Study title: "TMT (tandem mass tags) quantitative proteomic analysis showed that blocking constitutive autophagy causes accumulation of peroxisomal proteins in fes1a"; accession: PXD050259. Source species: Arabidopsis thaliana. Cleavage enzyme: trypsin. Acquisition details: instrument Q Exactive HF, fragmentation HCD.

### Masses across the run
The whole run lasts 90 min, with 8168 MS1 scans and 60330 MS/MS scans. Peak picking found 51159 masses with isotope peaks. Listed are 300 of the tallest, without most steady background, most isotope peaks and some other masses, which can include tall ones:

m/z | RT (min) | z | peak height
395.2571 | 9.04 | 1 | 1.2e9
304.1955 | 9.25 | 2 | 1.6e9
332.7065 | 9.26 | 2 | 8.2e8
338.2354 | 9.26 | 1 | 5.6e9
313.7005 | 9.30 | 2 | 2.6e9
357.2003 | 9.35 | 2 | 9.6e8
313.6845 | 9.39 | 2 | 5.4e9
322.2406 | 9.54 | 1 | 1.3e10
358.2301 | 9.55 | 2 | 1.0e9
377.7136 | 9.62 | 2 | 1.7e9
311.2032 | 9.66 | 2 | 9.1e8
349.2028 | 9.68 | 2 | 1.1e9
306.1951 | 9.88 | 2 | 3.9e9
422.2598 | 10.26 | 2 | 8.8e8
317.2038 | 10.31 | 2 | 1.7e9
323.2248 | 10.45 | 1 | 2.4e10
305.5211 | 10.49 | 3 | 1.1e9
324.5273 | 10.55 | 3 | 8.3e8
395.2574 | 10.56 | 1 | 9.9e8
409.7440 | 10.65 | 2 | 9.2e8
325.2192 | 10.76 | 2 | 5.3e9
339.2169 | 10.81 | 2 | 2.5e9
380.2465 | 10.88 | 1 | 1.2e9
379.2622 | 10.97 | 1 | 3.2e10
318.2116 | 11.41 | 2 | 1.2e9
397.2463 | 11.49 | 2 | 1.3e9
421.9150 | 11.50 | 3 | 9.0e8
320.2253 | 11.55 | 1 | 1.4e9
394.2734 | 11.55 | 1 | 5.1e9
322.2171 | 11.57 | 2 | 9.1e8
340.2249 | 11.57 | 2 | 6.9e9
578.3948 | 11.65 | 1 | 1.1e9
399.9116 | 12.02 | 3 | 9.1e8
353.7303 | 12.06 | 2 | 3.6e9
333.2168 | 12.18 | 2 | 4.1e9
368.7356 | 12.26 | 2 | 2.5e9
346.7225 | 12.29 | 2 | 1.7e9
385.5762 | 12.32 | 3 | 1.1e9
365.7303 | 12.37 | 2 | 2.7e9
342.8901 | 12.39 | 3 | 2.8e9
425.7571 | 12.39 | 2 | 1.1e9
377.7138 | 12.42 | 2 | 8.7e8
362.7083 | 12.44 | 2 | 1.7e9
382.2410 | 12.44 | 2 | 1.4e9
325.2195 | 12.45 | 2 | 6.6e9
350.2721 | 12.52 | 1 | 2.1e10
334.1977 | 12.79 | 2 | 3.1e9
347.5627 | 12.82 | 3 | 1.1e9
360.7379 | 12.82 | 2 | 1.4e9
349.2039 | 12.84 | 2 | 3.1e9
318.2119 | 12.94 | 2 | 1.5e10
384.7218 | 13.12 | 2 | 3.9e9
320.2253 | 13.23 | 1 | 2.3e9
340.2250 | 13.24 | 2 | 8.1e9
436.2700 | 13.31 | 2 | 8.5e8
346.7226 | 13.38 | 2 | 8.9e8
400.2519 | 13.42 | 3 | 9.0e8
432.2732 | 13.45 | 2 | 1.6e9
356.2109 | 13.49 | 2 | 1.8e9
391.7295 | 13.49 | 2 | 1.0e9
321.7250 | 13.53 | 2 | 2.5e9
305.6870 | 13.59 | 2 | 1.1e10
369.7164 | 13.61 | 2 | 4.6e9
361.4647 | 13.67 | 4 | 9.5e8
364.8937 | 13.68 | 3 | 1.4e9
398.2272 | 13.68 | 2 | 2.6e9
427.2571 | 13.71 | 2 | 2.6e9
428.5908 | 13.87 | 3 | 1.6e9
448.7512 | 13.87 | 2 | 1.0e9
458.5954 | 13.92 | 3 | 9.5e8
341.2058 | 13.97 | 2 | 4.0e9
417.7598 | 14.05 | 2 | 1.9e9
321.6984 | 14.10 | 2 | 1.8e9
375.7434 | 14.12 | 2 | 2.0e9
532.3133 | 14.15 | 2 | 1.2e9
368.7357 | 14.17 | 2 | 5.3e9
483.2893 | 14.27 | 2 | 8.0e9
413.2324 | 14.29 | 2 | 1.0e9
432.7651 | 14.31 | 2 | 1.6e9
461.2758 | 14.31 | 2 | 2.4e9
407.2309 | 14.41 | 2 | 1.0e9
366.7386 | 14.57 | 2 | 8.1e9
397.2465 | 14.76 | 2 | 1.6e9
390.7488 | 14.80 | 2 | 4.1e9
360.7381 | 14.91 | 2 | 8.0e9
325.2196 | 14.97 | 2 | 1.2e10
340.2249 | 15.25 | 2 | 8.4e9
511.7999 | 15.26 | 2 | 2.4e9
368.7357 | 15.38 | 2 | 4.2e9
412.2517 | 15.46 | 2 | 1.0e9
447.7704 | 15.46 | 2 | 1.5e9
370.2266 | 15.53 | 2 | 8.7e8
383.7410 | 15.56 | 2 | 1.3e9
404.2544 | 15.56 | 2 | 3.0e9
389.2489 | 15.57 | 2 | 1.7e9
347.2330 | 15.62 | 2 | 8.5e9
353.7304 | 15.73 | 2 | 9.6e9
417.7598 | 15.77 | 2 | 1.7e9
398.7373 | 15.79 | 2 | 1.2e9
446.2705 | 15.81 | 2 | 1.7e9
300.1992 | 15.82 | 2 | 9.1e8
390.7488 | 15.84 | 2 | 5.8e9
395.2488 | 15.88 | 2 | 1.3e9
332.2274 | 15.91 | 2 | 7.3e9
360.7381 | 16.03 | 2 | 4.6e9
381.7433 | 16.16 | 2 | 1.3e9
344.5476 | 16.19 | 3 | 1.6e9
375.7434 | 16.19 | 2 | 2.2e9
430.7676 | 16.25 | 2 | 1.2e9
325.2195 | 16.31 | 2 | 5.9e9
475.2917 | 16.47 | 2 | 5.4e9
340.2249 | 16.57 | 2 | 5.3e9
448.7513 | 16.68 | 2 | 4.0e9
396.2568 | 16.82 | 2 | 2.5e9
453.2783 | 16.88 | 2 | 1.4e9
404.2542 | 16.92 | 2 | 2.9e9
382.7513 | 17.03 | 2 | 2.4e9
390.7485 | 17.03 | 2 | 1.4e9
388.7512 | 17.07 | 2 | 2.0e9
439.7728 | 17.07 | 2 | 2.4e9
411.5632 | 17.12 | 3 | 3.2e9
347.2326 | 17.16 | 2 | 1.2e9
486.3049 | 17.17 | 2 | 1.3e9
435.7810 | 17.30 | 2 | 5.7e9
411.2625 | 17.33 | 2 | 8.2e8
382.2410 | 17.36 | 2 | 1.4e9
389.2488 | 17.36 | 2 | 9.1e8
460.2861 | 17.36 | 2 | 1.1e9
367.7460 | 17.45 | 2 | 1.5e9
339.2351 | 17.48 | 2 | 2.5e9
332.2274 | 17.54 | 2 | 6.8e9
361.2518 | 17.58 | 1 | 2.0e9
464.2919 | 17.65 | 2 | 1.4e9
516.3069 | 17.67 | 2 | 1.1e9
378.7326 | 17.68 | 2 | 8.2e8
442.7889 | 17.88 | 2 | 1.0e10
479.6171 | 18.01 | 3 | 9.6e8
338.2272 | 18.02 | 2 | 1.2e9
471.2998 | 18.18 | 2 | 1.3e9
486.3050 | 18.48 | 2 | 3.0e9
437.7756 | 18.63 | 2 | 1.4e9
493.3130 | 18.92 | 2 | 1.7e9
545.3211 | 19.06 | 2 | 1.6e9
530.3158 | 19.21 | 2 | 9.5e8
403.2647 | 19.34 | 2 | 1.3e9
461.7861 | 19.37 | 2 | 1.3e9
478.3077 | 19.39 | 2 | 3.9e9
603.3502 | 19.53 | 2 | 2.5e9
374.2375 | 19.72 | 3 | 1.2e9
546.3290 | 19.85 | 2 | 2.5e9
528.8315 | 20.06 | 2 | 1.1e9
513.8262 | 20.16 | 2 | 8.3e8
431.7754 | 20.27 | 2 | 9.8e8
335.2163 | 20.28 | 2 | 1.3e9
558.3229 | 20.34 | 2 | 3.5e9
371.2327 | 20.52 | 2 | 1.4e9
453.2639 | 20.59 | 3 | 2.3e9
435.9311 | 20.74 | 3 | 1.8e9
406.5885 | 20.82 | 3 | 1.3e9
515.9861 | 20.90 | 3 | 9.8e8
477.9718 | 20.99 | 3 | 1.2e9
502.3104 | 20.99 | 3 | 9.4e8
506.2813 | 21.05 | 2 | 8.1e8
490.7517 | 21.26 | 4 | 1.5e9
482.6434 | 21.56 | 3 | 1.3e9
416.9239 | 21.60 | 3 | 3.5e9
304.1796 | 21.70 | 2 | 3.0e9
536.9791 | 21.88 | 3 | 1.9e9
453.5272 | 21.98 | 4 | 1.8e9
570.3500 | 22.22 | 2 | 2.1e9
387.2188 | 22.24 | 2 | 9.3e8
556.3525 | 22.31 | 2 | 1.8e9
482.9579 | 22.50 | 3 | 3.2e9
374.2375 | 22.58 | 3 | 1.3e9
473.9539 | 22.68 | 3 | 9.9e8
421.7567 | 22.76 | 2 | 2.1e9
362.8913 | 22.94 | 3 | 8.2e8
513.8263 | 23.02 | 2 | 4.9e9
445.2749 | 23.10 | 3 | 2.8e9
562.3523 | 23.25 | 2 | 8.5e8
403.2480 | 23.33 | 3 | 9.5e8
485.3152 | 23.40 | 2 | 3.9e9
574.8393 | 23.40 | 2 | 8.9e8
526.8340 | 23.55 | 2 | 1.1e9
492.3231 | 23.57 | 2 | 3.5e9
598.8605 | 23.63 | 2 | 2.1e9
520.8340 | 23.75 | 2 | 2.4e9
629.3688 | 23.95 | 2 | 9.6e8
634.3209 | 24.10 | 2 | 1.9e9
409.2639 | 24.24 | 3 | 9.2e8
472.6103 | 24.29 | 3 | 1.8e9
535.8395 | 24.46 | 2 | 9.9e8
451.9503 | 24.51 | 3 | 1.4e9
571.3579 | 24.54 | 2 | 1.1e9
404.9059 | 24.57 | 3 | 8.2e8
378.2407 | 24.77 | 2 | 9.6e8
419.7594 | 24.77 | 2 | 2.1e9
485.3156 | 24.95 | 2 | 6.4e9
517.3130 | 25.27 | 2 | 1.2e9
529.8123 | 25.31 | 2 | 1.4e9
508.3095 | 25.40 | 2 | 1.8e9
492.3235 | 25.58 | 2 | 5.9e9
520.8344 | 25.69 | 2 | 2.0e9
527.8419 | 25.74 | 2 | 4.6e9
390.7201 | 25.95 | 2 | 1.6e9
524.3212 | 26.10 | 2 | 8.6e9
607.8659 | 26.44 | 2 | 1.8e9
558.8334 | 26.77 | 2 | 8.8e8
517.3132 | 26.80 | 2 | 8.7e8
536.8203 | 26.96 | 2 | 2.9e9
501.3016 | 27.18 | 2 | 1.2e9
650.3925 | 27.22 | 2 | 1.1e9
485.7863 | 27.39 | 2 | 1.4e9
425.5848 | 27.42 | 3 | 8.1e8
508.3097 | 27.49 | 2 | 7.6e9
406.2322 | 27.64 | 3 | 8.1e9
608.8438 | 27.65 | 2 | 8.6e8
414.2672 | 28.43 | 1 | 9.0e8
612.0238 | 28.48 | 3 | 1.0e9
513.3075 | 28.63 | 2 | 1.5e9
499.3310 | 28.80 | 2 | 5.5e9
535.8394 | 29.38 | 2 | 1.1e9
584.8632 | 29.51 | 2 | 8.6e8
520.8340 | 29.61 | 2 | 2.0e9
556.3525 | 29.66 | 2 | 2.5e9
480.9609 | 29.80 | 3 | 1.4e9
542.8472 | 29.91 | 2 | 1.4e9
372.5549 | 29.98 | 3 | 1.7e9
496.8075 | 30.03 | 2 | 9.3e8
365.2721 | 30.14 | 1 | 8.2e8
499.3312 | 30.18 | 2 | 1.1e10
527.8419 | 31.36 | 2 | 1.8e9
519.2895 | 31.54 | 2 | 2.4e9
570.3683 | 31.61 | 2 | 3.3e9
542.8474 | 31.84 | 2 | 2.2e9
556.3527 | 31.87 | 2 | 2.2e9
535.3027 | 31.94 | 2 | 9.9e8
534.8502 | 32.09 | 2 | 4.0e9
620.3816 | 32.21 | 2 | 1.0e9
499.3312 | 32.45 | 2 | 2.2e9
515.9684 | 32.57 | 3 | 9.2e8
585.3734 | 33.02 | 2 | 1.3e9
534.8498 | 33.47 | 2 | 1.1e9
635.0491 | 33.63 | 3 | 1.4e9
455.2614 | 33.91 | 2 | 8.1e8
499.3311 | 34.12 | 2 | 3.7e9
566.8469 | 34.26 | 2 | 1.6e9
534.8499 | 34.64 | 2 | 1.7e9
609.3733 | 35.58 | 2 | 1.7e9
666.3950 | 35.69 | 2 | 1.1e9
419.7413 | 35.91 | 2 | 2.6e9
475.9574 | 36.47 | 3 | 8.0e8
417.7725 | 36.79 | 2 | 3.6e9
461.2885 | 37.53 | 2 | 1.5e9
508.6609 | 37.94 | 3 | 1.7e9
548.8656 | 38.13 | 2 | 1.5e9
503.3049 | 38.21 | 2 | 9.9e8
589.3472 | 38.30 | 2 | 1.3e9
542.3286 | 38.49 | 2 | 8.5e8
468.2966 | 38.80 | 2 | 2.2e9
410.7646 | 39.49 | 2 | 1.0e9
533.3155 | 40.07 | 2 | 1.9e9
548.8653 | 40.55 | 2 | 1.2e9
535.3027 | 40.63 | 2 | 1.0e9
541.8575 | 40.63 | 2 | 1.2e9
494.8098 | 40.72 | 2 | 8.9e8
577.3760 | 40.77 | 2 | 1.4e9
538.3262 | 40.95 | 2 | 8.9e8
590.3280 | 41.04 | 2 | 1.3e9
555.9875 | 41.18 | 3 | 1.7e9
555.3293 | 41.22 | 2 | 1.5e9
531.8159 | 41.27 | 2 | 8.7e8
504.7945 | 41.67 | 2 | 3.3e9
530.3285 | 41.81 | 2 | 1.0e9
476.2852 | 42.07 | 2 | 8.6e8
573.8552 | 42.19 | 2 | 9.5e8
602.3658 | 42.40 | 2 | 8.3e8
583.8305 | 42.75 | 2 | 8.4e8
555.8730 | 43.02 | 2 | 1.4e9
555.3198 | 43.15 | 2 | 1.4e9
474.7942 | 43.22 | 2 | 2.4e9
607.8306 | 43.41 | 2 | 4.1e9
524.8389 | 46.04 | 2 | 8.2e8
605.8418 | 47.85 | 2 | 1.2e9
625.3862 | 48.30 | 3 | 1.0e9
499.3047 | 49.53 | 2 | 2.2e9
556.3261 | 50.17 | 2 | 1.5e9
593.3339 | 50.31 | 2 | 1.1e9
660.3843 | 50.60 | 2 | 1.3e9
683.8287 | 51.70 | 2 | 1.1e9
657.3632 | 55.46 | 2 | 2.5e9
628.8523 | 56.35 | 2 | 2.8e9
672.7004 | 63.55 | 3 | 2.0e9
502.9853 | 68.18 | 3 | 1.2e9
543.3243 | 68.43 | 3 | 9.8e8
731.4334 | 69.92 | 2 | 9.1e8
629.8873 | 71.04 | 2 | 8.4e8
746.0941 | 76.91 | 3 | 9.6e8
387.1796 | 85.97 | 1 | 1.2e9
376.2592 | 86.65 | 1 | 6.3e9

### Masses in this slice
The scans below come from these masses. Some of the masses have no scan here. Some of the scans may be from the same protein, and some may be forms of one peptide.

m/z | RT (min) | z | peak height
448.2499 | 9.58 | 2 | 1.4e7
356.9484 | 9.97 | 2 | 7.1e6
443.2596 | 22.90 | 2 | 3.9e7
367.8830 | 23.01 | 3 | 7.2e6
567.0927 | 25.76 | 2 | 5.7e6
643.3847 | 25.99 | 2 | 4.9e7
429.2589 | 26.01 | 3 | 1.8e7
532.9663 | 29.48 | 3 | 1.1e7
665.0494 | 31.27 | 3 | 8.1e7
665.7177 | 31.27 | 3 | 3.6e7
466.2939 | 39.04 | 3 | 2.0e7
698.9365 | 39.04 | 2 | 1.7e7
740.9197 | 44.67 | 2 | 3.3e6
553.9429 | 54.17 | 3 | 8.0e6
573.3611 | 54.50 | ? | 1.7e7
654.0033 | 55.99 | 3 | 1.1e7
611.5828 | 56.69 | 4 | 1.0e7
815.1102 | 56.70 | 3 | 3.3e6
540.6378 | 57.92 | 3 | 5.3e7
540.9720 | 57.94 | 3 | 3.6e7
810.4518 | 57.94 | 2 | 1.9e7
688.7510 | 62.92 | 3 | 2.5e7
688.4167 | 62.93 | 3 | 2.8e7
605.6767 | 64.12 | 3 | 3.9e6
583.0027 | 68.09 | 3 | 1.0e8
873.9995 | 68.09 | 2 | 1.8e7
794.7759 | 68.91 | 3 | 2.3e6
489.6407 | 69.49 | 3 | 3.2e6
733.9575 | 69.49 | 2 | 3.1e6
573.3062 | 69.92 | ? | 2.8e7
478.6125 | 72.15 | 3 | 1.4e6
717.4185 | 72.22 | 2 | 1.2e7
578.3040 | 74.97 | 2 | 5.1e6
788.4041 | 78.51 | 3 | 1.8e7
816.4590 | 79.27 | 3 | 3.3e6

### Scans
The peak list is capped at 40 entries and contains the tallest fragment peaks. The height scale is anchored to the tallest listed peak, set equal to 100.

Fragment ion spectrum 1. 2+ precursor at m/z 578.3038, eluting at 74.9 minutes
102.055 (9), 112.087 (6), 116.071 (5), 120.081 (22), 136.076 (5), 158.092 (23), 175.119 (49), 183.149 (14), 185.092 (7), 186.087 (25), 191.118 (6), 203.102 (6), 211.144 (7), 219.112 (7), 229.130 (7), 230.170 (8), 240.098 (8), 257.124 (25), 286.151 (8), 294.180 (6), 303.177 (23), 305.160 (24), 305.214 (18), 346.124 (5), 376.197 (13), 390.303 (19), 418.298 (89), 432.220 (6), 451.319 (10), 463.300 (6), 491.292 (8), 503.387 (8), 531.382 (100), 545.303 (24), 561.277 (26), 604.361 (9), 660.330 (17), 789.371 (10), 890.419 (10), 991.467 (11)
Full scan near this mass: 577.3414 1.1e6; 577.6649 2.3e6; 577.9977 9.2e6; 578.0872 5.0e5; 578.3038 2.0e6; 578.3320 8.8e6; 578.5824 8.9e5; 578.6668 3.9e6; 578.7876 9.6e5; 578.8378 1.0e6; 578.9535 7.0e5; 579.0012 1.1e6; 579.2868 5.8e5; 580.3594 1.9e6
Ion assignments: nothing assigned
Possible peptides: no confident match

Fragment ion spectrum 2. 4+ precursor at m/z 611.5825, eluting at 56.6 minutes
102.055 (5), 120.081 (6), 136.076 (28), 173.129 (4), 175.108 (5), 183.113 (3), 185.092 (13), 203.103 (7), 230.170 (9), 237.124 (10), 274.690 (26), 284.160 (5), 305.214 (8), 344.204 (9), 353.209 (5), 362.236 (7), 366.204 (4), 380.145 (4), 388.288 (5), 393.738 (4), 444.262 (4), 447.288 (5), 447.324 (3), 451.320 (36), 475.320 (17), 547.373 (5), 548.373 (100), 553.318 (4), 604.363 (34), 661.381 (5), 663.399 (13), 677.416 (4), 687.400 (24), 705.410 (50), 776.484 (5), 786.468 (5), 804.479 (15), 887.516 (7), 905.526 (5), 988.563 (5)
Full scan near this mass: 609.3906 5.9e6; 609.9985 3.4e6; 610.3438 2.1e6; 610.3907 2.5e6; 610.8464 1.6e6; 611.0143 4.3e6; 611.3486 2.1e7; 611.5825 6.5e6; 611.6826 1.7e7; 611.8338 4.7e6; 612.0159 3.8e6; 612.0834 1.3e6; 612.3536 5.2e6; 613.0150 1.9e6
Ion assignments:
| m/z | ion |
|---|---|
| 548.373 | y2 |
| 451.320 | y1 |
| 274.690 | y2++ |
| 305.214 | intact tag |
| 120.081 | imm F |
| 447.288 | b2 |
| 102.055 | imm E |
| 553.318 | y7++ |
Possible peptides:
  [TMTpro]-AASQSAEEFLASENRPK[TMTpro] [probable, 90%]
Likely co-fragmented peptide: [TMTpro]-GIETVTTYDPK[TMTpro]/3 at m/z 611.35, with b2 475.320, b3 604.363, y3 663.399, b4 705.410, b5 804.479, b6 905.526

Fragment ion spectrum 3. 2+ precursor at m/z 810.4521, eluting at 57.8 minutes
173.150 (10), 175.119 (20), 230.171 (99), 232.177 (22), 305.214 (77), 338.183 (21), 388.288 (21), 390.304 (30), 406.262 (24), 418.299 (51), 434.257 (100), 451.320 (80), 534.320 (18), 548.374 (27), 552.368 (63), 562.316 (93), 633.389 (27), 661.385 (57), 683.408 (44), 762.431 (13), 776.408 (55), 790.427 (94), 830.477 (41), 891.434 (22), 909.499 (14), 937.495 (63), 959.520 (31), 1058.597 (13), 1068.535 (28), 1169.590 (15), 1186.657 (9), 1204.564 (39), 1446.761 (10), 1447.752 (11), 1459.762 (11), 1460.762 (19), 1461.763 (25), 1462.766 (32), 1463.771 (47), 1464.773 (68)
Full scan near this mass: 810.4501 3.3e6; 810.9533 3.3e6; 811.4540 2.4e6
Ion assignments:
| m/z | ion |
|---|---|
| 434.257 | b1 |
| 790.427 | b4 |
| 562.316 | b2 |
| 451.320 | y1 |
| 305.214 | intact tag |
| 937.495 | b5 |
| 552.368 | y2 |
| 661.385 | b3 |
| 683.408 | y3 |
| 830.477 | y4 |
| 959.520 | y5 |
| 1068.535 | b6 |
| 633.389 | a3 |
| 406.262 | a1 |
| 534.320 | a2 |
| 1169.590 | b7 |
| 909.499 | a5 |
| 1058.597 | y6 |
| 762.431 | a4 |
| 1186.657 | y7 |
Possible peptides:
  [TMTpro]-EQVEFMTK[TMTpro] [secure, 99%]

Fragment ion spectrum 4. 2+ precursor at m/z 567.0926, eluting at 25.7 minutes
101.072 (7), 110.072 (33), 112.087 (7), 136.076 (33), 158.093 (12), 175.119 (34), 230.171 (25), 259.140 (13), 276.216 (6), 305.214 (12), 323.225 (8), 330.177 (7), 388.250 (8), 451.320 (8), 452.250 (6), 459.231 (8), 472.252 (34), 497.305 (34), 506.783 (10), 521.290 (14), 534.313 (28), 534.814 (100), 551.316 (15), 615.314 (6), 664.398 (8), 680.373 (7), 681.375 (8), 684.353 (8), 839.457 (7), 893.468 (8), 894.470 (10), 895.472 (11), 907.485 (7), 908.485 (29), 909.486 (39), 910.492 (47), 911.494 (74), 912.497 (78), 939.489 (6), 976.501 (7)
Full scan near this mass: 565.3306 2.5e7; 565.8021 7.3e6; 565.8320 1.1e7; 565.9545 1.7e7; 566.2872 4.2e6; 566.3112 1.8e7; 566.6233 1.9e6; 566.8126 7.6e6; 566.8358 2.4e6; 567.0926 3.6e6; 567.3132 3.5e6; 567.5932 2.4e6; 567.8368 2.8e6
Ion assignments: nothing assigned
Possible peptides: no confident match

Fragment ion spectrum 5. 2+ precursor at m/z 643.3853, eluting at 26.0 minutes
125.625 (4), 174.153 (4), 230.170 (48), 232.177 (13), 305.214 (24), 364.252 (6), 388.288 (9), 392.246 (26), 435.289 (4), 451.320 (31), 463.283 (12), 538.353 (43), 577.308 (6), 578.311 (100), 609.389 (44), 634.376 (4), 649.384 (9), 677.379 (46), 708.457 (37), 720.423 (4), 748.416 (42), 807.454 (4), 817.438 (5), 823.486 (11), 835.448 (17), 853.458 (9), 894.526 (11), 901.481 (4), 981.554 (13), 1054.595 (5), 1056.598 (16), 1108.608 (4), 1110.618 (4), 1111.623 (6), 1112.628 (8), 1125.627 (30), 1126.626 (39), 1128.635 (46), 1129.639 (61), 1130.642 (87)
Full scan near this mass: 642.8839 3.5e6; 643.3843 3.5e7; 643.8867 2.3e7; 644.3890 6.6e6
Ion assignments:
| m/z | ion |
|---|---|
| 578.311 | b3 |
| 677.379 | b4 |
| 609.389 | y3 |
| 538.353 | y2 |
| 748.416 | b5 |
| 708.457 | y4 |
| 451.320 | y1 |
| 392.246 | b1 |
| 305.214 | intact tag |
| 835.448 | b6 |
| 463.283 | b2 |
| 823.486 | y5 |
| 894.526 | y6 |
| 649.384 | a4 |
| 364.252 | a1 |
| 817.438 | b6-H2O |
| 435.289 | a2 |
| 720.423 | a5 |
| 634.376 | precursor-H2O++ |
| 807.454 | a6 |
Possible peptides:
  [TMTpro]-SADVASK[TMTpro] [secure, 99%]

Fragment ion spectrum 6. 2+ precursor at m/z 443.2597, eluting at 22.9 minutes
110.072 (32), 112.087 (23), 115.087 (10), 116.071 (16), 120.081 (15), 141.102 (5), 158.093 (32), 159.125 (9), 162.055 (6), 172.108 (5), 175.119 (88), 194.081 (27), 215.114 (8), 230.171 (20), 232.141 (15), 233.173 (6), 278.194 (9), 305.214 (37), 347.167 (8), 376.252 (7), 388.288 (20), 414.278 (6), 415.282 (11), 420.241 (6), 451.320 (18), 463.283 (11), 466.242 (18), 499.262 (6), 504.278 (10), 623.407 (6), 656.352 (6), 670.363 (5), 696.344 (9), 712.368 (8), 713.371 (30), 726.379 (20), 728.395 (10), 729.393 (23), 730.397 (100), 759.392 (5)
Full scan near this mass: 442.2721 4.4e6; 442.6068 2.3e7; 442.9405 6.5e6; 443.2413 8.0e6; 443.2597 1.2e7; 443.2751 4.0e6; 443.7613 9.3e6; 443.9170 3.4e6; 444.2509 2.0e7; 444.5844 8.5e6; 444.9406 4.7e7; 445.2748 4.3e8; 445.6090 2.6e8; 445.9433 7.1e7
Ion assignments: nothing assigned
Possible peptides: unknown

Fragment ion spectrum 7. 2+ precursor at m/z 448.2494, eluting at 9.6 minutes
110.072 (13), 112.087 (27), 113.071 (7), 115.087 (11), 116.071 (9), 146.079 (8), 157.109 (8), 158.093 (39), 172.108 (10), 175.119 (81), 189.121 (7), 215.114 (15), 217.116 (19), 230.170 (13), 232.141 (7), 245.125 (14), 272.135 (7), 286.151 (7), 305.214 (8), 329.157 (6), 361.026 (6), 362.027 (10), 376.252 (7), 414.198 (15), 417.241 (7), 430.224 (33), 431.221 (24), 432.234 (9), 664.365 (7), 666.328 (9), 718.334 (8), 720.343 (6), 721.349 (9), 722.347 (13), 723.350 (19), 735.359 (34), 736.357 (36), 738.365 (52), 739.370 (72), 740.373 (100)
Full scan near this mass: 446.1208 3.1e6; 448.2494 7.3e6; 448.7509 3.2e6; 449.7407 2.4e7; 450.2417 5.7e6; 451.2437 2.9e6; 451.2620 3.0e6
Ion assignments:
| m/z | ion |
|---|---|
| 175.119 | y1 |
| 158.093 | y1-NH3 |
| 112.087 | imm R-NH3 |
| 215.114 | y2-NH3 |
| 305.214 | intact tag |
| 157.109 | y1-H2O |
| 376.252 | b1 |
| 664.365 | b5 |
| 272.135 | y3-NH3 |
| 232.141 | y2 |
| 329.157 | y4-NH3 |
Possible peptides:
  [TMTpro]-ASSGGGR [probable, 95%]

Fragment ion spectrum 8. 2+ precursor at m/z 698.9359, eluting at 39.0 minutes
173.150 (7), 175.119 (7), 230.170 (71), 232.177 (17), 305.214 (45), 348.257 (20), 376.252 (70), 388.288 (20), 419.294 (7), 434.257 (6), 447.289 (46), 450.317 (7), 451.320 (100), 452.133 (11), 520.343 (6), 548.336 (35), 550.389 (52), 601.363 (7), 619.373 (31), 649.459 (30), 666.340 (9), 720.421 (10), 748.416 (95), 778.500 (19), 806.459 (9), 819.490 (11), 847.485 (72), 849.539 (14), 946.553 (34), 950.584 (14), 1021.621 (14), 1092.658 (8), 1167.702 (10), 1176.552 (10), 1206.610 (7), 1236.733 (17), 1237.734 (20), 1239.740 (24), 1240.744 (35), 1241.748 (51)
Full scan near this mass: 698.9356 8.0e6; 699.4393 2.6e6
Ion assignments:
| m/z | ion |
|---|---|
| 451.320 | y1 |
| 748.416 | b5 |
| 847.485 | b6 |
| 376.252 | b1 |
| 550.389 | y2 |
| 447.289 | b2 |
| 305.214 | intact tag |
| 548.336 | b3 |
| 946.553 | b7 |
| 619.373 | b4 |
| 649.459 | y3 |
| 348.257 | a1 |
| 778.500 | y4 |
| 1021.621 | y7 |
| 950.584 | y6 |
| 849.539 | y5 |
| 819.490 | a6 |
| 720.421 | a5 |
| 419.294 | a2 |
| 601.363 | b4-H2O |
| 520.343 | a3 |
Possible peptides:
  [TMTpro]-AATAEVVK[TMTpro] [secure, 99%]

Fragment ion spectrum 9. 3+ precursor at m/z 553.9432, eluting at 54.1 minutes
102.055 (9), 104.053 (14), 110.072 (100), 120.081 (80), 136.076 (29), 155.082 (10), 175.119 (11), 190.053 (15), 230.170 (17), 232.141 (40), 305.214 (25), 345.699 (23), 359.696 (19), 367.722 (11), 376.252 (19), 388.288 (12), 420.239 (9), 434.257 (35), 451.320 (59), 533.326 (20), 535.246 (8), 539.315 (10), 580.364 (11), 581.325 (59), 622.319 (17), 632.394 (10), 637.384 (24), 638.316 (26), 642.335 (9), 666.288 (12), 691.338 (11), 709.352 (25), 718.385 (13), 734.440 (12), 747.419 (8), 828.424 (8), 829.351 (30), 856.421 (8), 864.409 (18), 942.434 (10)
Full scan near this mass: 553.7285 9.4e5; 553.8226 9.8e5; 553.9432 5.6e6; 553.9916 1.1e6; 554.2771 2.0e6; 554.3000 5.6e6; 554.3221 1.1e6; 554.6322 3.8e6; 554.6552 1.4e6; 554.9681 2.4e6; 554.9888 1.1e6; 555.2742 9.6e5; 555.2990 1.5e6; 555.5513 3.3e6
Ion assignments:
| m/z | ion |
|---|---|
| 110.072 | imm H |
| 120.081 | imm F |
| 581.325 | b2 |
| 232.141 | y2 |
| 434.257 | b1 |
| 829.351 | y7 |
| 136.076 | imm Y |
| 305.214 | intact tag |
| 359.696 | b3++ |
| 104.053 | imm M |
| 718.385 | b3 |
| 666.288 | y6 |
| 175.119 | y1 |
| 942.434 | y8 |
| 102.055 | imm E |
| 535.246 | y5 |
Possible peptides:
  [TMTpro]-EFHIYMTSDGR [secure, 99%]

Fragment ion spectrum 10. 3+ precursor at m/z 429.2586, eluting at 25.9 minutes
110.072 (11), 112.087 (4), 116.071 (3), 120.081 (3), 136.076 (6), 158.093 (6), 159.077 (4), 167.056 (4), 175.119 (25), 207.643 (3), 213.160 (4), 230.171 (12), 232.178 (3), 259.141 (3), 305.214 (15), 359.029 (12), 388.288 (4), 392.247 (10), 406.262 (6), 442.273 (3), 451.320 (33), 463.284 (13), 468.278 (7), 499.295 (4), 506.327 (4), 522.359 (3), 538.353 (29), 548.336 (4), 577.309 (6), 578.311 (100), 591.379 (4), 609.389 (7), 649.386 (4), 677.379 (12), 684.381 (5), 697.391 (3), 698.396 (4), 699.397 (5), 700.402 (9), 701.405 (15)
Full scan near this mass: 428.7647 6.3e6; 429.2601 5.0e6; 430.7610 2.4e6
Same neutral mass as scan 5, in a different charge state and at about the same time. The peaks in common include scan 5's b1, b2, b3, b4, y1, y2 and y3.
Ion assignments:
| m/z | ion |
|---|---|
| 578.311 | b3 |
| 451.320 | y1 |
| 538.353 | y2 |
| 305.214 | intact tag |
| 463.284 | b2 |
| 677.379 | b4 |
| 392.247 | b1 |
| 609.389 | y3 |
| 591.379 | y3-H2O |
| 159.077 | int AS |
| 649.386 | a4 |
Possible peptides:
  [TMTpro]-SADVASK[TMTpro] [secure, 99%]

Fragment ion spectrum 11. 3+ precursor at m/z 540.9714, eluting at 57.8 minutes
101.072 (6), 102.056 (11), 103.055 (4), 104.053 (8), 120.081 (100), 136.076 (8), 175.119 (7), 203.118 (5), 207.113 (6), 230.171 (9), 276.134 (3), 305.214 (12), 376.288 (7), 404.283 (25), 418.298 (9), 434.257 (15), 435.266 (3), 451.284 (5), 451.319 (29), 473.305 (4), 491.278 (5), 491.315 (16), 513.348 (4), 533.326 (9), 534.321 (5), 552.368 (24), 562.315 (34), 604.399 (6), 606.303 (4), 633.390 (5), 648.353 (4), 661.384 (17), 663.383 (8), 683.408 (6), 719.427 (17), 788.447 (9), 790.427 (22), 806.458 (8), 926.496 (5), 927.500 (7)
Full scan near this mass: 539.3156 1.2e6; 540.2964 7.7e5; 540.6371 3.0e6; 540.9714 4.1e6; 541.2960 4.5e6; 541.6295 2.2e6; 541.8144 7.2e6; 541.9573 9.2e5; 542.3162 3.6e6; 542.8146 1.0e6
Ion assignments:
| m/z | ion |
|---|---|
| 120.081 | imm F |
| 562.315 | b2 |
| 451.319 | y1 |
| 552.368 | y2 |
| 790.427 | b4 |
| 661.384 | b3 |
| 434.257 | b1 |
| 305.214 | intact tag |
| 102.056 | imm E |
| 104.053 | imm M |
| 683.408 | y3 |
| 101.072 | imm Q |
| 633.390 | a3 |
| 534.321 | a2 |
Possible peptides:
  [TMTpro]-EQVEFMTK[TMTpro] as its M+1 isotope [secure, 99%]

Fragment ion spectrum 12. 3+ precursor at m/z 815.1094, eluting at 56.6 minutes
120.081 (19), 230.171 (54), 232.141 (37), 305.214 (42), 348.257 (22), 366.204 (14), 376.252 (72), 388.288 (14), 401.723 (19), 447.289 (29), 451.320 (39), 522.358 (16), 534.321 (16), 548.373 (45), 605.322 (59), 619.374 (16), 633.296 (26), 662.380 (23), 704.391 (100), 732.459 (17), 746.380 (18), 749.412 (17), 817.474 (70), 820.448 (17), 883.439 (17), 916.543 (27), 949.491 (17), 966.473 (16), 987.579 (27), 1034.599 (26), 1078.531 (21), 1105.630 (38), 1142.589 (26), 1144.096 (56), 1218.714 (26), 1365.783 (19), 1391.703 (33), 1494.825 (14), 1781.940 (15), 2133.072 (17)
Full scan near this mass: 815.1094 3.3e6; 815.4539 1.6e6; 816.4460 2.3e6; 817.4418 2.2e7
Same neutral mass as scan 2, at another charge and at about the same time. Recurring here: that scan's b2, y1 and y2.
Ion assignments:
| m/z | ion |
|---|---|
| 376.252 | b1 |
| 548.373 | y2 |
| 305.214 | intact tag |
| 451.320 | y1 |
| 1105.630 | y7 |
| 1391.703 | b11-H2O |
| 447.289 | b2 |
| 1218.714 | y8 |
| 1034.599 | y6 |
| 662.380 | b4 |
| 348.257 | a1 |
| 1078.531 | b8 |
| 1365.783 | y9 |
| 120.081 | imm F |
| 749.412 | b5 |
| 820.448 | b6 |
| 949.491 | b7 |
| 534.321 | b3 |
| 1781.940 | y13 |
| 1494.825 | y10 |
Possible peptides:
  [TMTpro]-AASQSAEEFLASENRPK[TMTpro] [secure, 99%]

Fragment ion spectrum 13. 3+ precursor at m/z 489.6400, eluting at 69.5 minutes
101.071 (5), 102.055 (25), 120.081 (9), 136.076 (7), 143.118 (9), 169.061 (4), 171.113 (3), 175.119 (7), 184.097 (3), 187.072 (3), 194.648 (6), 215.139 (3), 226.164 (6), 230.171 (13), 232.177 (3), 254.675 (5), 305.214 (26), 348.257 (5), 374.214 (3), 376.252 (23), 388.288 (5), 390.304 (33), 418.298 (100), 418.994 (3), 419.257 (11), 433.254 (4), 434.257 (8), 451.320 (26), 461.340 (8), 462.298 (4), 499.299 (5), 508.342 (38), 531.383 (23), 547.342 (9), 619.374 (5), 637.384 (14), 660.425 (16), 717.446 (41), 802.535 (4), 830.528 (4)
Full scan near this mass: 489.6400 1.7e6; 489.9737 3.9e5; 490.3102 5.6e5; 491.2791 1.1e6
Ion assignments:
| m/z | ion |
|---|---|
| 418.298 | b1 |
| 717.446 | b4 |
| 508.342 | y2 |
| 390.304 | a1 |
| 305.214 | intact tag |
| 451.320 | y1 |
| 102.055 | imm E |
| 531.383 | b2 |
| 660.425 | b3 |
| 637.384 | y3 |
| 143.118 | int GL-CO |
| 226.164 | y1++ |
| 619.374 | y3-H2O |
| 254.675 | y2++ |
| 169.061 | int EG-H2O |
| 830.528 | b5 |
| 802.535 | a5 |
| 187.072 | int EG |
| 171.113 | int GL |
Possible peptides:
  [TMTpro]-IIEGLEGK[TMTpro] [probable, 95%]

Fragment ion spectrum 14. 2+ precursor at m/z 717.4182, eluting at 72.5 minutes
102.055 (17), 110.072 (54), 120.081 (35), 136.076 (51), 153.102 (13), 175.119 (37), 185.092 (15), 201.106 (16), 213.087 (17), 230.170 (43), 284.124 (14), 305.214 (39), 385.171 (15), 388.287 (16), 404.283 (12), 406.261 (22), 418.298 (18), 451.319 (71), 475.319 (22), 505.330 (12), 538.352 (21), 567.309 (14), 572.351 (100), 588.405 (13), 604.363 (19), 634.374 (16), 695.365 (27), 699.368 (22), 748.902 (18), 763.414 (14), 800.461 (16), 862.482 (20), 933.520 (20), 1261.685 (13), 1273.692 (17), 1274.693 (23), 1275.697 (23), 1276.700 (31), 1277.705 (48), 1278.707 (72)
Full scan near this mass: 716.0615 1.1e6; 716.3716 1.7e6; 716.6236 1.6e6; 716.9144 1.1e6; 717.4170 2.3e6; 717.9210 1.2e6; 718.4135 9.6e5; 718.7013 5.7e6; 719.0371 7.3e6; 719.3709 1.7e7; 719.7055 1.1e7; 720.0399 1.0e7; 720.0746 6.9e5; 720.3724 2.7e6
Ion assignments:
| m/z | ion |
|---|---|
| 572.351 | y6 |
| 305.214 | intact tag |
| 175.119 | y1 |
| 406.261 | b1 |
| 862.482 | b5 |
| 933.520 | b6 |
| 102.055 | imm E |
| 800.461 | y8 |
| 634.374 | b3 |
| 505.330 | b2 |
Possible peptides:
  [TMTpro]-TVELDAVLGGR [secure, 99%]

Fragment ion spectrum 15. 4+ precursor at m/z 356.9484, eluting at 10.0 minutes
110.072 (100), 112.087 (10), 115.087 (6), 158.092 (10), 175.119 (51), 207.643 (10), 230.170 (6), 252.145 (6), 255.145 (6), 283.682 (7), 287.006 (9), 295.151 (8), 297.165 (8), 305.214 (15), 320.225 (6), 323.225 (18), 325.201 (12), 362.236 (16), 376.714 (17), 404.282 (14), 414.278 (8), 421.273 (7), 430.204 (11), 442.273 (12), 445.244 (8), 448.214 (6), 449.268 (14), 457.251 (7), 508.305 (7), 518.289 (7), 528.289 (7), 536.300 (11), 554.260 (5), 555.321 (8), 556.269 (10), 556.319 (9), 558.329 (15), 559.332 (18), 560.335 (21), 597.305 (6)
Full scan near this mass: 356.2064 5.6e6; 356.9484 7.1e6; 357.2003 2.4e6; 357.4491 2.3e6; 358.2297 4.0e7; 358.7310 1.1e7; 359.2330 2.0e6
Ion assignments: nothing assigned
Possible peptides: none found

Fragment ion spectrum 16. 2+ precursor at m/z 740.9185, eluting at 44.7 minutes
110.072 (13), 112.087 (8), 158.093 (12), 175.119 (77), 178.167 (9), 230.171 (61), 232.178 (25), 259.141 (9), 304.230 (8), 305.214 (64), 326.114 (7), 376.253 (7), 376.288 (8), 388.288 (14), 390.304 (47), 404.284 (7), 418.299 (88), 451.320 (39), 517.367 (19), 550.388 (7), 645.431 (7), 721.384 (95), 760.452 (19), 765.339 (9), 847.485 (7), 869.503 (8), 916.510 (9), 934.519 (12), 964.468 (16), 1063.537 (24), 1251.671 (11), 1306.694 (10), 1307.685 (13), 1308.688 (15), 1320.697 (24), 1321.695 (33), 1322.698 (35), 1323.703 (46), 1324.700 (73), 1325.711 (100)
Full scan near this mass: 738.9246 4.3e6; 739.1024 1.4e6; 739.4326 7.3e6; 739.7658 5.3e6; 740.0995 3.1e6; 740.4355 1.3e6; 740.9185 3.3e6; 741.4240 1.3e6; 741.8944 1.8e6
Ion assignments:
| m/z | ion |
|---|---|
| 721.384 | y7 |
| 418.299 | b1 |
| 175.119 | y1 |
| 305.214 | intact tag |
| 390.304 | a1 |
| 1063.537 | y10 |
| 760.452 | b4 |
| 517.367 | b2 |
| 964.468 | y9 |
| 934.519 | b6 |
| 158.093 | y1-NH3 |
| 259.141 | y2-NH3 |
| 916.510 | b6-H2O |
| 112.087 | imm R-NH3 |
| 847.485 | b5 |
| 645.431 | b3 |
Possible peptides:
  [TMTpro]-LVQDSSLSATR [secure, 99%]

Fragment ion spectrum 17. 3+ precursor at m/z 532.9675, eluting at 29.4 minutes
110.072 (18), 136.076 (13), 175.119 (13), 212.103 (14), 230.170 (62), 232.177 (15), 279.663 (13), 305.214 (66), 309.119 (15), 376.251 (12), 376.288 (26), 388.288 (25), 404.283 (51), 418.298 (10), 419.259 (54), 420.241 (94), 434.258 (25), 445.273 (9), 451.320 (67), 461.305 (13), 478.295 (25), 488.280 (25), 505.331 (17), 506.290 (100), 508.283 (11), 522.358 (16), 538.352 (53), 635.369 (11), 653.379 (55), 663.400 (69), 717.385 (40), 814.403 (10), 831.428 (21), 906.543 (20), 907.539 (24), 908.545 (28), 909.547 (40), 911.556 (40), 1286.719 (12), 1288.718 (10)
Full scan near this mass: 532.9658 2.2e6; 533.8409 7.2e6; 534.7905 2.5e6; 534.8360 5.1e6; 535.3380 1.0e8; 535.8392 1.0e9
Ion assignments:
| m/z | ion |
|---|---|
| 506.290 | b2 |
| 451.320 | y1 |
| 305.214 | intact tag |
| 653.379 | y3 |
| 419.259 | b1 |
| 538.352 | y2 |
| 717.385 | b4 |
| 478.295 | a2 |
| 488.280 | b2-H2O |
| 831.428 | b5 |
| 635.369 | y3-H2O |
| 814.403 | b5-NH3 |
Possible peptides:
  [TMTpro]-NSPNNLDSK[TMTpro] [secure, 99%]

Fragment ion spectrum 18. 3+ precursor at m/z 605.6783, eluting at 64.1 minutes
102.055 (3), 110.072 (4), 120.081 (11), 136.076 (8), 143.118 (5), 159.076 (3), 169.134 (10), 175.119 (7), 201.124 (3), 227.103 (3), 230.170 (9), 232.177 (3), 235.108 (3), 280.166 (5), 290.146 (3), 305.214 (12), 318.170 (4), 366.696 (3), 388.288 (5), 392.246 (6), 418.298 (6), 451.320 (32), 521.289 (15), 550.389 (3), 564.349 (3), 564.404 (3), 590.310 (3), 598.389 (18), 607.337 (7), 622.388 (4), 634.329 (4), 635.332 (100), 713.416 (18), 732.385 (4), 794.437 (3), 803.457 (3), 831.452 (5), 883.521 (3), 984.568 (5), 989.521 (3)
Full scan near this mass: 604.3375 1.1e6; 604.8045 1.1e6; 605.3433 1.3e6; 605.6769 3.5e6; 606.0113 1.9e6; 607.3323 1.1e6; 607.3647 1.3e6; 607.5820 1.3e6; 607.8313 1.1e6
Ion assignments:
| m/z | ion |
|---|---|
| 635.332 | b3 |
| 451.320 | y1 |
| 598.389 | y2 |
| 713.416 | y3 |
| 521.289 | b2 |
| 305.214 | intact tag |
| 120.081 | imm F |
| 607.337 | a3 |
| 392.246 | b1 |
| 984.568 | y6 |
| 831.452 | b5 |
| 732.385 | b4 |
| 883.521 | y5 |
| 201.124 | int VT |
| 102.055 | imm E |
| 989.521 | b7 |
| 159.076 | int TG |
| 803.457 | a5 |
Possible peptides:
  [TMTpro]-SENPVTGIDFK[TMTpro] [secure, 99%]

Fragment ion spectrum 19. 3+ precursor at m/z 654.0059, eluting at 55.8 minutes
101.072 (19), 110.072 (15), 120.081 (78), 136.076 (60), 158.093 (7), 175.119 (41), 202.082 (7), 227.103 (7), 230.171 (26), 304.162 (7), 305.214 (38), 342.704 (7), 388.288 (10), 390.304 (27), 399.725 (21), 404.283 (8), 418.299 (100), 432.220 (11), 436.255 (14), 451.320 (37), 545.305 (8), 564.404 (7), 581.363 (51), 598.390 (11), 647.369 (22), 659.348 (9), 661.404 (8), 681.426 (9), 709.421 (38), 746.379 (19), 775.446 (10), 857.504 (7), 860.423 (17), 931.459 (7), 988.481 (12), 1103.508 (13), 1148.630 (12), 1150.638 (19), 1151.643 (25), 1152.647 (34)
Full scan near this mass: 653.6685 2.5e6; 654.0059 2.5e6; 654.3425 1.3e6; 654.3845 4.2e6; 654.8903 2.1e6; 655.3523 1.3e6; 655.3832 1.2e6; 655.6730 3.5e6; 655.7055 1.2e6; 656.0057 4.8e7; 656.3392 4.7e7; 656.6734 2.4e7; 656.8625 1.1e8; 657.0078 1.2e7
Ion assignments:
| m/z | ion |
|---|---|
| 418.299 | b1 |
| 120.081 | imm F |
| 136.076 | imm Y |
| 581.363 | b2 |
| 175.119 | y1 |
| 305.214 | intact tag |
| 709.421 | b3 |
| 390.304 | a1 |
| 101.072 | imm Q |
| 746.379 | y6 |
| 860.423 | y7 |
| 1103.508 | y10 |
| 988.481 | y9 |
| 432.220 | y3 |
| 659.348 | y5 |
| 681.426 | a3 |
| 545.305 | y4 |
| 202.082 | int NS |
| 158.093 | y1-NH3 |
| 304.162 | y2 |
| 931.459 | y8 |
Possible peptides:
  [TMTpro]-IYQFN[Deamidated]GANSNIQER as its M+1 isotope [probable, 85%]

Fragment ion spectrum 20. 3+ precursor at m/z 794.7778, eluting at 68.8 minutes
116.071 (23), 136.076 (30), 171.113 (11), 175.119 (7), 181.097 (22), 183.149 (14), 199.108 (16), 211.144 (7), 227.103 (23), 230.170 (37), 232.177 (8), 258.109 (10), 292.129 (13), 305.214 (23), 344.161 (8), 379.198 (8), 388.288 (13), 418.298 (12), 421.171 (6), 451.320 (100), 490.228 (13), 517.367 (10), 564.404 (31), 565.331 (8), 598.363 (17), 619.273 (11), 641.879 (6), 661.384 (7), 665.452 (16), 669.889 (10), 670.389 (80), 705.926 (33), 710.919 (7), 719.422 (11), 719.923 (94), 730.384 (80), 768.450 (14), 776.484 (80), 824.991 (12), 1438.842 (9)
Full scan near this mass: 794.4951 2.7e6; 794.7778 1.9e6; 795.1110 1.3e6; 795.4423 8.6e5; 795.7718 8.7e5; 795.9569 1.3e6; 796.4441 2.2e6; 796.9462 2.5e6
Ion assignments:
| m/z | ion |
|---|---|
| 719.923 | b8++ |
| 670.389 | b7++ |
| 136.076 | imm Y |
| 116.071 | y1 |
| 227.103 | y2-H2O |
| 305.214 | intact tag |
| 598.363 | b5++ |
| 768.450 | b9++ |
| 490.228 | int PTYQ |
| 824.991 | b10++ |
| 619.273 | y5-H2O |
| 1438.842 | b8 |
| 710.919 | b8-H2O++ |
| 661.384 | b7-H2O++ |
| 641.879 | b6++ |
| 421.171 | int YQE |
Possible peptides:
  [TMTpro]-K[TMTpro]LTEDSGVPIPTYQEP [probable, 90%]

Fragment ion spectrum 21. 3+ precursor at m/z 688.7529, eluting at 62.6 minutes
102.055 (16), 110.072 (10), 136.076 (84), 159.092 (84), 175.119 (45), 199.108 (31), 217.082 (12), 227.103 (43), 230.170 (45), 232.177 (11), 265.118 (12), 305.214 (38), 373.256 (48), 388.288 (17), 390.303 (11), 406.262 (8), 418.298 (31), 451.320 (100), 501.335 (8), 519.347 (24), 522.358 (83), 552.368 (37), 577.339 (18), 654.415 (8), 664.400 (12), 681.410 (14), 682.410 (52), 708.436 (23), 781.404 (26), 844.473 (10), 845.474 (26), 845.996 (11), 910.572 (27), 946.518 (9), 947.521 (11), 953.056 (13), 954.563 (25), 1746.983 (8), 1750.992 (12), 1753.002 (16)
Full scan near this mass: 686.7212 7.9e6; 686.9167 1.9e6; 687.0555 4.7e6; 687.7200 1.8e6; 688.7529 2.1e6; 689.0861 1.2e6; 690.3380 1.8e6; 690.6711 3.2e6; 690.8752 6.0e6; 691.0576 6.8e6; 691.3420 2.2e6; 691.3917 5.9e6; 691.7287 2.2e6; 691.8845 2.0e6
Ion assignments:
| m/z | ion |
|---|---|
| 682.410 | b7++ |
| 373.256 | y3 |
| 175.119 | y1 |
| 305.214 | intact tag |
| 910.572 | y8 |
| 577.339 | b5++ |
| 102.055 | imm E |
| 845.996 | b10++ |
| 406.262 | b1 |
Possible peptides:
  [TMTpro]-TEEGK[TMTpro]PLVLDVVR as its M+1 isotope [favoured, 70%]

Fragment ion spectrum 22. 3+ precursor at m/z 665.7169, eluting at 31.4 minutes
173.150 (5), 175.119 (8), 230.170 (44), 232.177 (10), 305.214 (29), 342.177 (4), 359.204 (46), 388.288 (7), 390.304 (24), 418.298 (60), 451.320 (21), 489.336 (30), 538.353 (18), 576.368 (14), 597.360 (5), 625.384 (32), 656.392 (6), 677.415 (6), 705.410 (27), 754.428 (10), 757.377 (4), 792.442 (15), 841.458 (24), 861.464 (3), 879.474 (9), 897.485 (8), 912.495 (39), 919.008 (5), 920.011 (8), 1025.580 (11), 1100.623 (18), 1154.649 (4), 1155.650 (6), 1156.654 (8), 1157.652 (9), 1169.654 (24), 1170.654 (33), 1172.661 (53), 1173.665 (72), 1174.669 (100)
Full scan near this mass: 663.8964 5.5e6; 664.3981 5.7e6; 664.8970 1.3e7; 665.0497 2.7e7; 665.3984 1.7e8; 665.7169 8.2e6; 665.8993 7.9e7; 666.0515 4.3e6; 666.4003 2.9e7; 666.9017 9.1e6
Ion assignments:
| m/z | ion |
|---|---|
| 359.204 | y3 |
| 305.214 | intact tag |
| 175.119 | y1 |
| 597.360 | b5++ |
| 342.177 | y3-NH3 |
Possible peptides:
  [TMTpro]-K[TMTpro]AEQQLVNDPSR as its M+2 isotope [uncertain, 55%]
  [TMTpro]-IAASSGHAAWISSK[TMTpro] as its M+1 isotope [outside chance, 15%]

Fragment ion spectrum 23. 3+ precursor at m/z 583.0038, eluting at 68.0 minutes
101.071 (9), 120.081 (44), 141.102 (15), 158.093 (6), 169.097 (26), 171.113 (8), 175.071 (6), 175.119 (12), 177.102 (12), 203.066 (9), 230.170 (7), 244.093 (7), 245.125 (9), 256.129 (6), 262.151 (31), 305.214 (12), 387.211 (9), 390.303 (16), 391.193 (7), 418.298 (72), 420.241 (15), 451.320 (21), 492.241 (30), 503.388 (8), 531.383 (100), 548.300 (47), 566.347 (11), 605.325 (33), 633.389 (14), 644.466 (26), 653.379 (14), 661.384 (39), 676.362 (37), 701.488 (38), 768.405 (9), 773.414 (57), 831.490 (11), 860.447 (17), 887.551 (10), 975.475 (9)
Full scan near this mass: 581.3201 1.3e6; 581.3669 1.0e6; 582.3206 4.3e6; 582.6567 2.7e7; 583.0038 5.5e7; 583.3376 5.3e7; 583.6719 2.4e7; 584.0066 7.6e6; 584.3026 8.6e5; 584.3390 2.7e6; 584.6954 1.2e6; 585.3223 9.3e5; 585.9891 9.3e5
Ion assignments:
| m/z | ion |
|---|---|
| 531.383 | b2 |
| 418.298 | b1 |
| 773.414 | y7 |
| 701.488 | b4 |
| 676.362 | y6 |
| 605.325 | y5 |
| 262.151 | y2 |
| 492.241 | y4 |
| 644.466 | b3 |
| 169.097 | int PA |
| 860.447 | y8 |
| 390.303 | a1 |
| 141.102 | int PA-CO |
| 175.119 | y1 |
| 305.214 | intact tag |
| 887.551 | b6 |
| 975.475 | y9 |
| 387.211 | y7++ |
| 203.066 | int DS |
| 245.125 | y2-NH3 |
| 503.388 | a2 |
| 171.113 | int LG |
| 391.193 | y3 |
| 244.093 | int GAD |
| 256.129 | int SPA |
| 158.093 | y1-NH3 |
| 175.071 | int DS-CO |
Possible peptides:
  [TMTpro]-LILGADSPAITESR [secure, 99%]
Likely co-fragmented peptide: [TMTpro]-DQLLGFDSDK[TMTpro]/3 at m/z 582.66, with y1 451.320, b2 548.300, y2 566.347, y3 653.379, b3 661.384, y4 768.405, b5 831.490

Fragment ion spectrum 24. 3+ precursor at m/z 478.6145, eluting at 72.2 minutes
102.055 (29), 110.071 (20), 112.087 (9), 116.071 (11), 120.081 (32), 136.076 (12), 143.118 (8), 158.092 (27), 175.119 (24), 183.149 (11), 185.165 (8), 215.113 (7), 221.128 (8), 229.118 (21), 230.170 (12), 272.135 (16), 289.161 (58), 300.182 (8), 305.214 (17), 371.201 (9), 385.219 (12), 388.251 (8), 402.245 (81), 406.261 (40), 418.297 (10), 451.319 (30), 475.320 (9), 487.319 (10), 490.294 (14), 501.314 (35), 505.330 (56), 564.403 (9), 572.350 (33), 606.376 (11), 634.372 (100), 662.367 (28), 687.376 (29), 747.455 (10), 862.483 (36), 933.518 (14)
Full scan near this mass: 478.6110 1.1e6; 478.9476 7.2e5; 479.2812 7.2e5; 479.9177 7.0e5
The same neutral mass as scan 14, at another charge and at about the same time. Recurring here: scan 14's b1, b2, b3, b5, b6, y1 and y6.
Ion assignments:
| m/z | ion |
|---|---|
| 634.372 | b3 |
| 402.245 | y4 |
| 289.161 | y3 |
| 505.330 | b2 |
| 406.261 | b1 |
| 862.483 | b5 |
| 501.314 | y5 |
| 572.350 | y6 |
| 687.376 | y7 |
| 102.055 | imm E |
| 158.092 | y1-NH3 |
| 175.119 | y1 |
| 229.118 | int VE |
| 305.214 | intact tag |
| 272.135 | y3-NH3 |
| 933.518 | b6 |
| 385.219 | y4-NH3 |
| 606.376 | a3 |
| 487.319 | b2-H2O |
| 747.455 | b4 |
| 112.087 | imm R-NH3 |
| 215.113 | y2-NH3 |
Possible peptides:
  [TMTpro]-TVELDAVLGGR [secure, 99%]

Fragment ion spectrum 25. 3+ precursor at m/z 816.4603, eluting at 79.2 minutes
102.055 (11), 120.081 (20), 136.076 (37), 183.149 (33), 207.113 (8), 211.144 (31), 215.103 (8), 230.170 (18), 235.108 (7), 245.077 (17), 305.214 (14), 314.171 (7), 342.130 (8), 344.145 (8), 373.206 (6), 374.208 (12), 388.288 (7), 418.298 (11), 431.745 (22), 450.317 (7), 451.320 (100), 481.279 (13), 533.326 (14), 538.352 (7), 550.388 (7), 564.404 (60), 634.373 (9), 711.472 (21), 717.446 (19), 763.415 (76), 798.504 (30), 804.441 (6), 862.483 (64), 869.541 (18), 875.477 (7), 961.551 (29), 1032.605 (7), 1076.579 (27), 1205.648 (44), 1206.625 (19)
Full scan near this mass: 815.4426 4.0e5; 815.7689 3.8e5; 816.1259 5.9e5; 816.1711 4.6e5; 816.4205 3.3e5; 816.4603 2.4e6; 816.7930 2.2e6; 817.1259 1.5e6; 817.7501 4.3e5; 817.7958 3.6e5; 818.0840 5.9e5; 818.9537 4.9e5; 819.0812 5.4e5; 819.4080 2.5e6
Ion assignments:
| m/z | ion |
|---|---|
| 451.320 | y1 |
| 763.415 | b4 |
| 862.483 | b5 |
| 564.404 | y2 |
| 136.076 | imm Y |
| 183.149 | int PL-CO |
| 211.144 | int PL |
| 798.504 | y4 |
| 961.551 | b6 |
| 1076.579 | b7 |
| 711.472 | y3 |
| 120.081 | imm F |
| 869.541 | y5 |
| 245.077 | int DE |
| 533.326 | b2 |
| 305.214 | intact tag |
| 374.208 | int PLY |
| 418.298 | b1 |
| 102.055 | imm E |
| 634.373 | b3 |
| 215.103 | int VD |
| 207.113 | int YA-CO |
| 344.145 | int VDE |
| 342.130 | int DEP |
| 1032.605 | y6 |
| 235.108 | int YA |
| 314.171 | int VVD |
Possible peptides:
  [TMTpro]-LDTEVVDEPLYASFLK[TMTpro] [secure, 99%]

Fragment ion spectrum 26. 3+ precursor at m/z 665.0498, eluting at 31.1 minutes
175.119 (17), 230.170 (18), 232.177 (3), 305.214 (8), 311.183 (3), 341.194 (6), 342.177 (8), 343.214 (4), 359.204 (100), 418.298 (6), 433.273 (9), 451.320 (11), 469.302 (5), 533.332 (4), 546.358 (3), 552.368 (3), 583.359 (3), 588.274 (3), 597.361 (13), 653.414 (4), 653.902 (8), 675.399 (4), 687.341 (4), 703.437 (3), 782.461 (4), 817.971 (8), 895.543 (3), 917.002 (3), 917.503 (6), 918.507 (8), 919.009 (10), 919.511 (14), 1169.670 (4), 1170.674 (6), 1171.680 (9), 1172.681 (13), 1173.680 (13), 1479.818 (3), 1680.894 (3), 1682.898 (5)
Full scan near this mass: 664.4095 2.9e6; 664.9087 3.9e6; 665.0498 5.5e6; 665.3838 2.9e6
Ion assignments:
| m/z | ion |
|---|---|
| 359.204 | y3 |
| 175.119 | y1 |
| 597.361 | b5++ |
| 305.214 | intact tag |
| 817.971 | b9++ |
| 342.177 | y3-NH3 |
| 653.902 | b6++ |
| 341.194 | y3-H2O |
| 469.302 | b3++ |
| 533.332 | b4++ |
| 687.341 | y6 |
| 703.437 | b7++ |
| 588.274 | y5 |
Possible peptides:
  [TMTpro]-K[TMTpro]AEQQLVNDPSR [secure, 99%]

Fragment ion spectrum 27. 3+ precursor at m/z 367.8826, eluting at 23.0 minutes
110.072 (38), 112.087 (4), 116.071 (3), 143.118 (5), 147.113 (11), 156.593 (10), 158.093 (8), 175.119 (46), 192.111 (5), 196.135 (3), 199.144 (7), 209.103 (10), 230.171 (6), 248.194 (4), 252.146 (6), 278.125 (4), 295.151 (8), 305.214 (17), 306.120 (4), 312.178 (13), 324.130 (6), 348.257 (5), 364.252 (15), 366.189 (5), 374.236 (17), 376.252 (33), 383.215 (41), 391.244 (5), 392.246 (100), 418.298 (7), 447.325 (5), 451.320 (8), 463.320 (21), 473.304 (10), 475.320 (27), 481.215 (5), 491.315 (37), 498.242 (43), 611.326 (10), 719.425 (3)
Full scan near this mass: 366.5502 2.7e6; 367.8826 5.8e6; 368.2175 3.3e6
Ion assignments:
| m/z | ion |
|---|---|
| 392.246 | b1 |
| 175.119 | y1 |
| 498.242 | y4 |
| 383.215 | y3 |
| 110.072 | imm H |
| 491.315 | b2 |
| 463.320 | a2 |
| 305.214 | intact tag |
| 364.252 | a1 |
| 312.178 | y2 |
| 209.103 | int AH |
| 611.326 | y5 |
| 156.593 | y2++ |
| 473.304 | b2-H2O |
| 295.151 | y2-NH3 |
| 158.093 | y1-NH3 |
| 324.130 | int DAH |
| 192.111 | y3++ |
| 481.215 | y4-NH3 |
| 366.189 | y3-NH3 |
| 112.087 | imm R-NH3 |
| 719.425 | b4 |
Possible peptides:
  [TMTpro]-SVLDAHR [secure, 99%]

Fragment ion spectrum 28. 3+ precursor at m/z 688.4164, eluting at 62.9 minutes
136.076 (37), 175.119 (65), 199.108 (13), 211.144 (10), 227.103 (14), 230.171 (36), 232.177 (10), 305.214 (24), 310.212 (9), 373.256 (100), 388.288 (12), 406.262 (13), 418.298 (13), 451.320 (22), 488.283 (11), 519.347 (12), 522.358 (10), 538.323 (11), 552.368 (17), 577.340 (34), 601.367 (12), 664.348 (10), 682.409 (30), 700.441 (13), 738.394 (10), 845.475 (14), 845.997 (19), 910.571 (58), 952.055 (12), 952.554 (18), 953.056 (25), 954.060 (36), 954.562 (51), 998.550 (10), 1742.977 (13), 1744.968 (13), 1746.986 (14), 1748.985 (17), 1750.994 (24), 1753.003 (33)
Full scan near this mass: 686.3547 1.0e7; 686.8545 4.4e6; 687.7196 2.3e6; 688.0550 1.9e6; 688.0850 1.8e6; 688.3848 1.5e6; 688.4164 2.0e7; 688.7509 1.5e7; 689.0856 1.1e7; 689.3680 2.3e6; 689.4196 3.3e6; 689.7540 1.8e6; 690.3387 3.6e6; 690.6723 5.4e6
Ion assignments:
| m/z | ion |
|---|---|
| 373.256 | y3 |
| 175.119 | y1 |
| 910.571 | y8 |
| 577.340 | b5++ |
| 682.409 | b7++ |
| 305.214 | intact tag |
| 845.997 | b10++ |
| 700.441 | y6 |
| 406.262 | b1 |
| 601.367 | y5 |
| 488.283 | y4 |
| 538.323 | int PLVLD |
| 664.348 | b3 |
| 211.144 | int PL |
| 310.212 | int PLV |
Possible peptides:
  [TMTpro]-TEEGK[TMTpro]PLVLDVVR [secure, 99%]

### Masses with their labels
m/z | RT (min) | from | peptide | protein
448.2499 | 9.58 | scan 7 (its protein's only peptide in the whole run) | [TMTpro]-ASSGGGR | SDH2-1 (rests on one peptide)
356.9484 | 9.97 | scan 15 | no label | -
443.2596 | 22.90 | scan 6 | no label | -
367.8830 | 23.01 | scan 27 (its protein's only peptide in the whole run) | [TMTpro]-SVLDAHR | Radical SAM superfamily protein (F4IVY6) (rests on one peptide)
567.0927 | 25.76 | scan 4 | no label | -
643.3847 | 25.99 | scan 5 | [TMTpro]-SADVASK[TMTpro] | ASP2
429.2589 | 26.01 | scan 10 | [TMTpro]-SADVASK[TMTpro] | ASP2
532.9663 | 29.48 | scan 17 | [TMTpro]-NSPNNLDSK[TMTpro] | At3g05190 (or a close relative)
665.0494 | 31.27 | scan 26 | [TMTpro]-K[TMTpro]AEQQLVNDPSR | ASP2
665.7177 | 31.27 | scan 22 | [TMTpro]-K[TMTpro]AEQQLVNDPSR as its M+2 isotope (uncertain) | ASP2, if the peptide is right
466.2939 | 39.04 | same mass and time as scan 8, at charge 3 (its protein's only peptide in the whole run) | [TMTpro]-AATAEVVK[TMTpro] | DSS1(I) (rests on one peptide)
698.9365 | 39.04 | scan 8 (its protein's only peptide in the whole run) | [TMTpro]-AATAEVVK[TMTpro] | DSS1(I) (rests on one peptide)
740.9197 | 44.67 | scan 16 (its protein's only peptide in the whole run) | [TMTpro]-LVQDSSLSATR | Phosphatidate cytidylyltransferase, mitochondrial (A0A654FIA1) (rests on one peptide)
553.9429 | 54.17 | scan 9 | [TMTpro]-EFHIYMTSDGR | ASP2
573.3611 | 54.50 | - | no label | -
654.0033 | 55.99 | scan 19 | [TMTpro]-IYQFN[Deamidated]GANSNIQER as its M+1 isotope | VLN2 (or a close relative)
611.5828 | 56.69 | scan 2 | [TMTpro]-AASQSAEEFLASENRPK[TMTpro] | VLN2
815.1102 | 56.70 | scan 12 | [TMTpro]-AASQSAEEFLASENRPK[TMTpro] | VLN2
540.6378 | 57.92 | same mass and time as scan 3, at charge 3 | [TMTpro]-EQVEFMTK[TMTpro] | ASP2
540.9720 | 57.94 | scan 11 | [TMTpro]-EQVEFMTK[TMTpro] as its M+1 isotope | ASP2
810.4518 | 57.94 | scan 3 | [TMTpro]-EQVEFMTK[TMTpro] | ASP2
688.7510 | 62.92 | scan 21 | [TMTpro]-TEEGK[TMTpro]PLVLDVVR as its M+1 isotope (uncertain) | ASP2 (or a close relative), if the peptide is right
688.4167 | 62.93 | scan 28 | [TMTpro]-TEEGK[TMTpro]PLVLDVVR | ASP2 (or a close relative)
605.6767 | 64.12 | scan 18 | [TMTpro]-SENPVTGIDFK[TMTpro] | VLN2
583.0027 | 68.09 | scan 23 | [TMTpro]-LILGADSPAITESR | ASP2
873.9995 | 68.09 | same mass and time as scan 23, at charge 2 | [TMTpro]-LILGADSPAITESR | ASP2
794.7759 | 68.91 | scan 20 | [TMTpro]-K[TMTpro]LTEDSGVPIPTYQEP | At3g05190
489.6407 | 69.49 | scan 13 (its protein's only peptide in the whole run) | [TMTpro]-IIEGLEGK[TMTpro] | NUP54 (rests on one peptide)
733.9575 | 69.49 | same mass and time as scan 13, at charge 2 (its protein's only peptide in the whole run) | [TMTpro]-IIEGLEGK[TMTpro] | NUP54 (rests on one peptide)
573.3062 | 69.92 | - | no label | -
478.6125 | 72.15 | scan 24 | [TMTpro]-TVELDAVLGGR | VLN2
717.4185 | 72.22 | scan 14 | [TMTpro]-TVELDAVLGGR | VLN2
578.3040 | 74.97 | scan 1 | no label | -
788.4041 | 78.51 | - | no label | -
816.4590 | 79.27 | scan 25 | [TMTpro]-LDTEVVDEPLYASFLK[TMTpro] | At3g05190

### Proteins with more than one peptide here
- Scans 2, 12, 14, 18, 19 and 24: 4 peptides of Villin-2 (VLN2, O81644). These scans cover residues 83-93, 174-187, 303-319 and 926-936 of its 976 residues. 1 of the peptides could also come from a close relative.
- Scans 3, 5, 9, 10, 11, 23, 26 and 28: 6 peptides of Aspartate aminotransferase, cytoplasmic isozyme 1 (ASP2, P46645). These scans cover residues 41-65, 85-98, 269-275 and 361-379 of its 405 residues. 1 of the peptides could also come from a close relative. Scans 21 and 22 may belong here too.
- Scans 17, 20 and 25: 3 peptides of Branched-chain-amino-acid aminotransferase-like protein 1 (At3g05190, Q8W0Z7). These scans cover residues 28-43, 401-409 and 540-555 of its 555 residues. 1 of the peptides could also come from a close relative.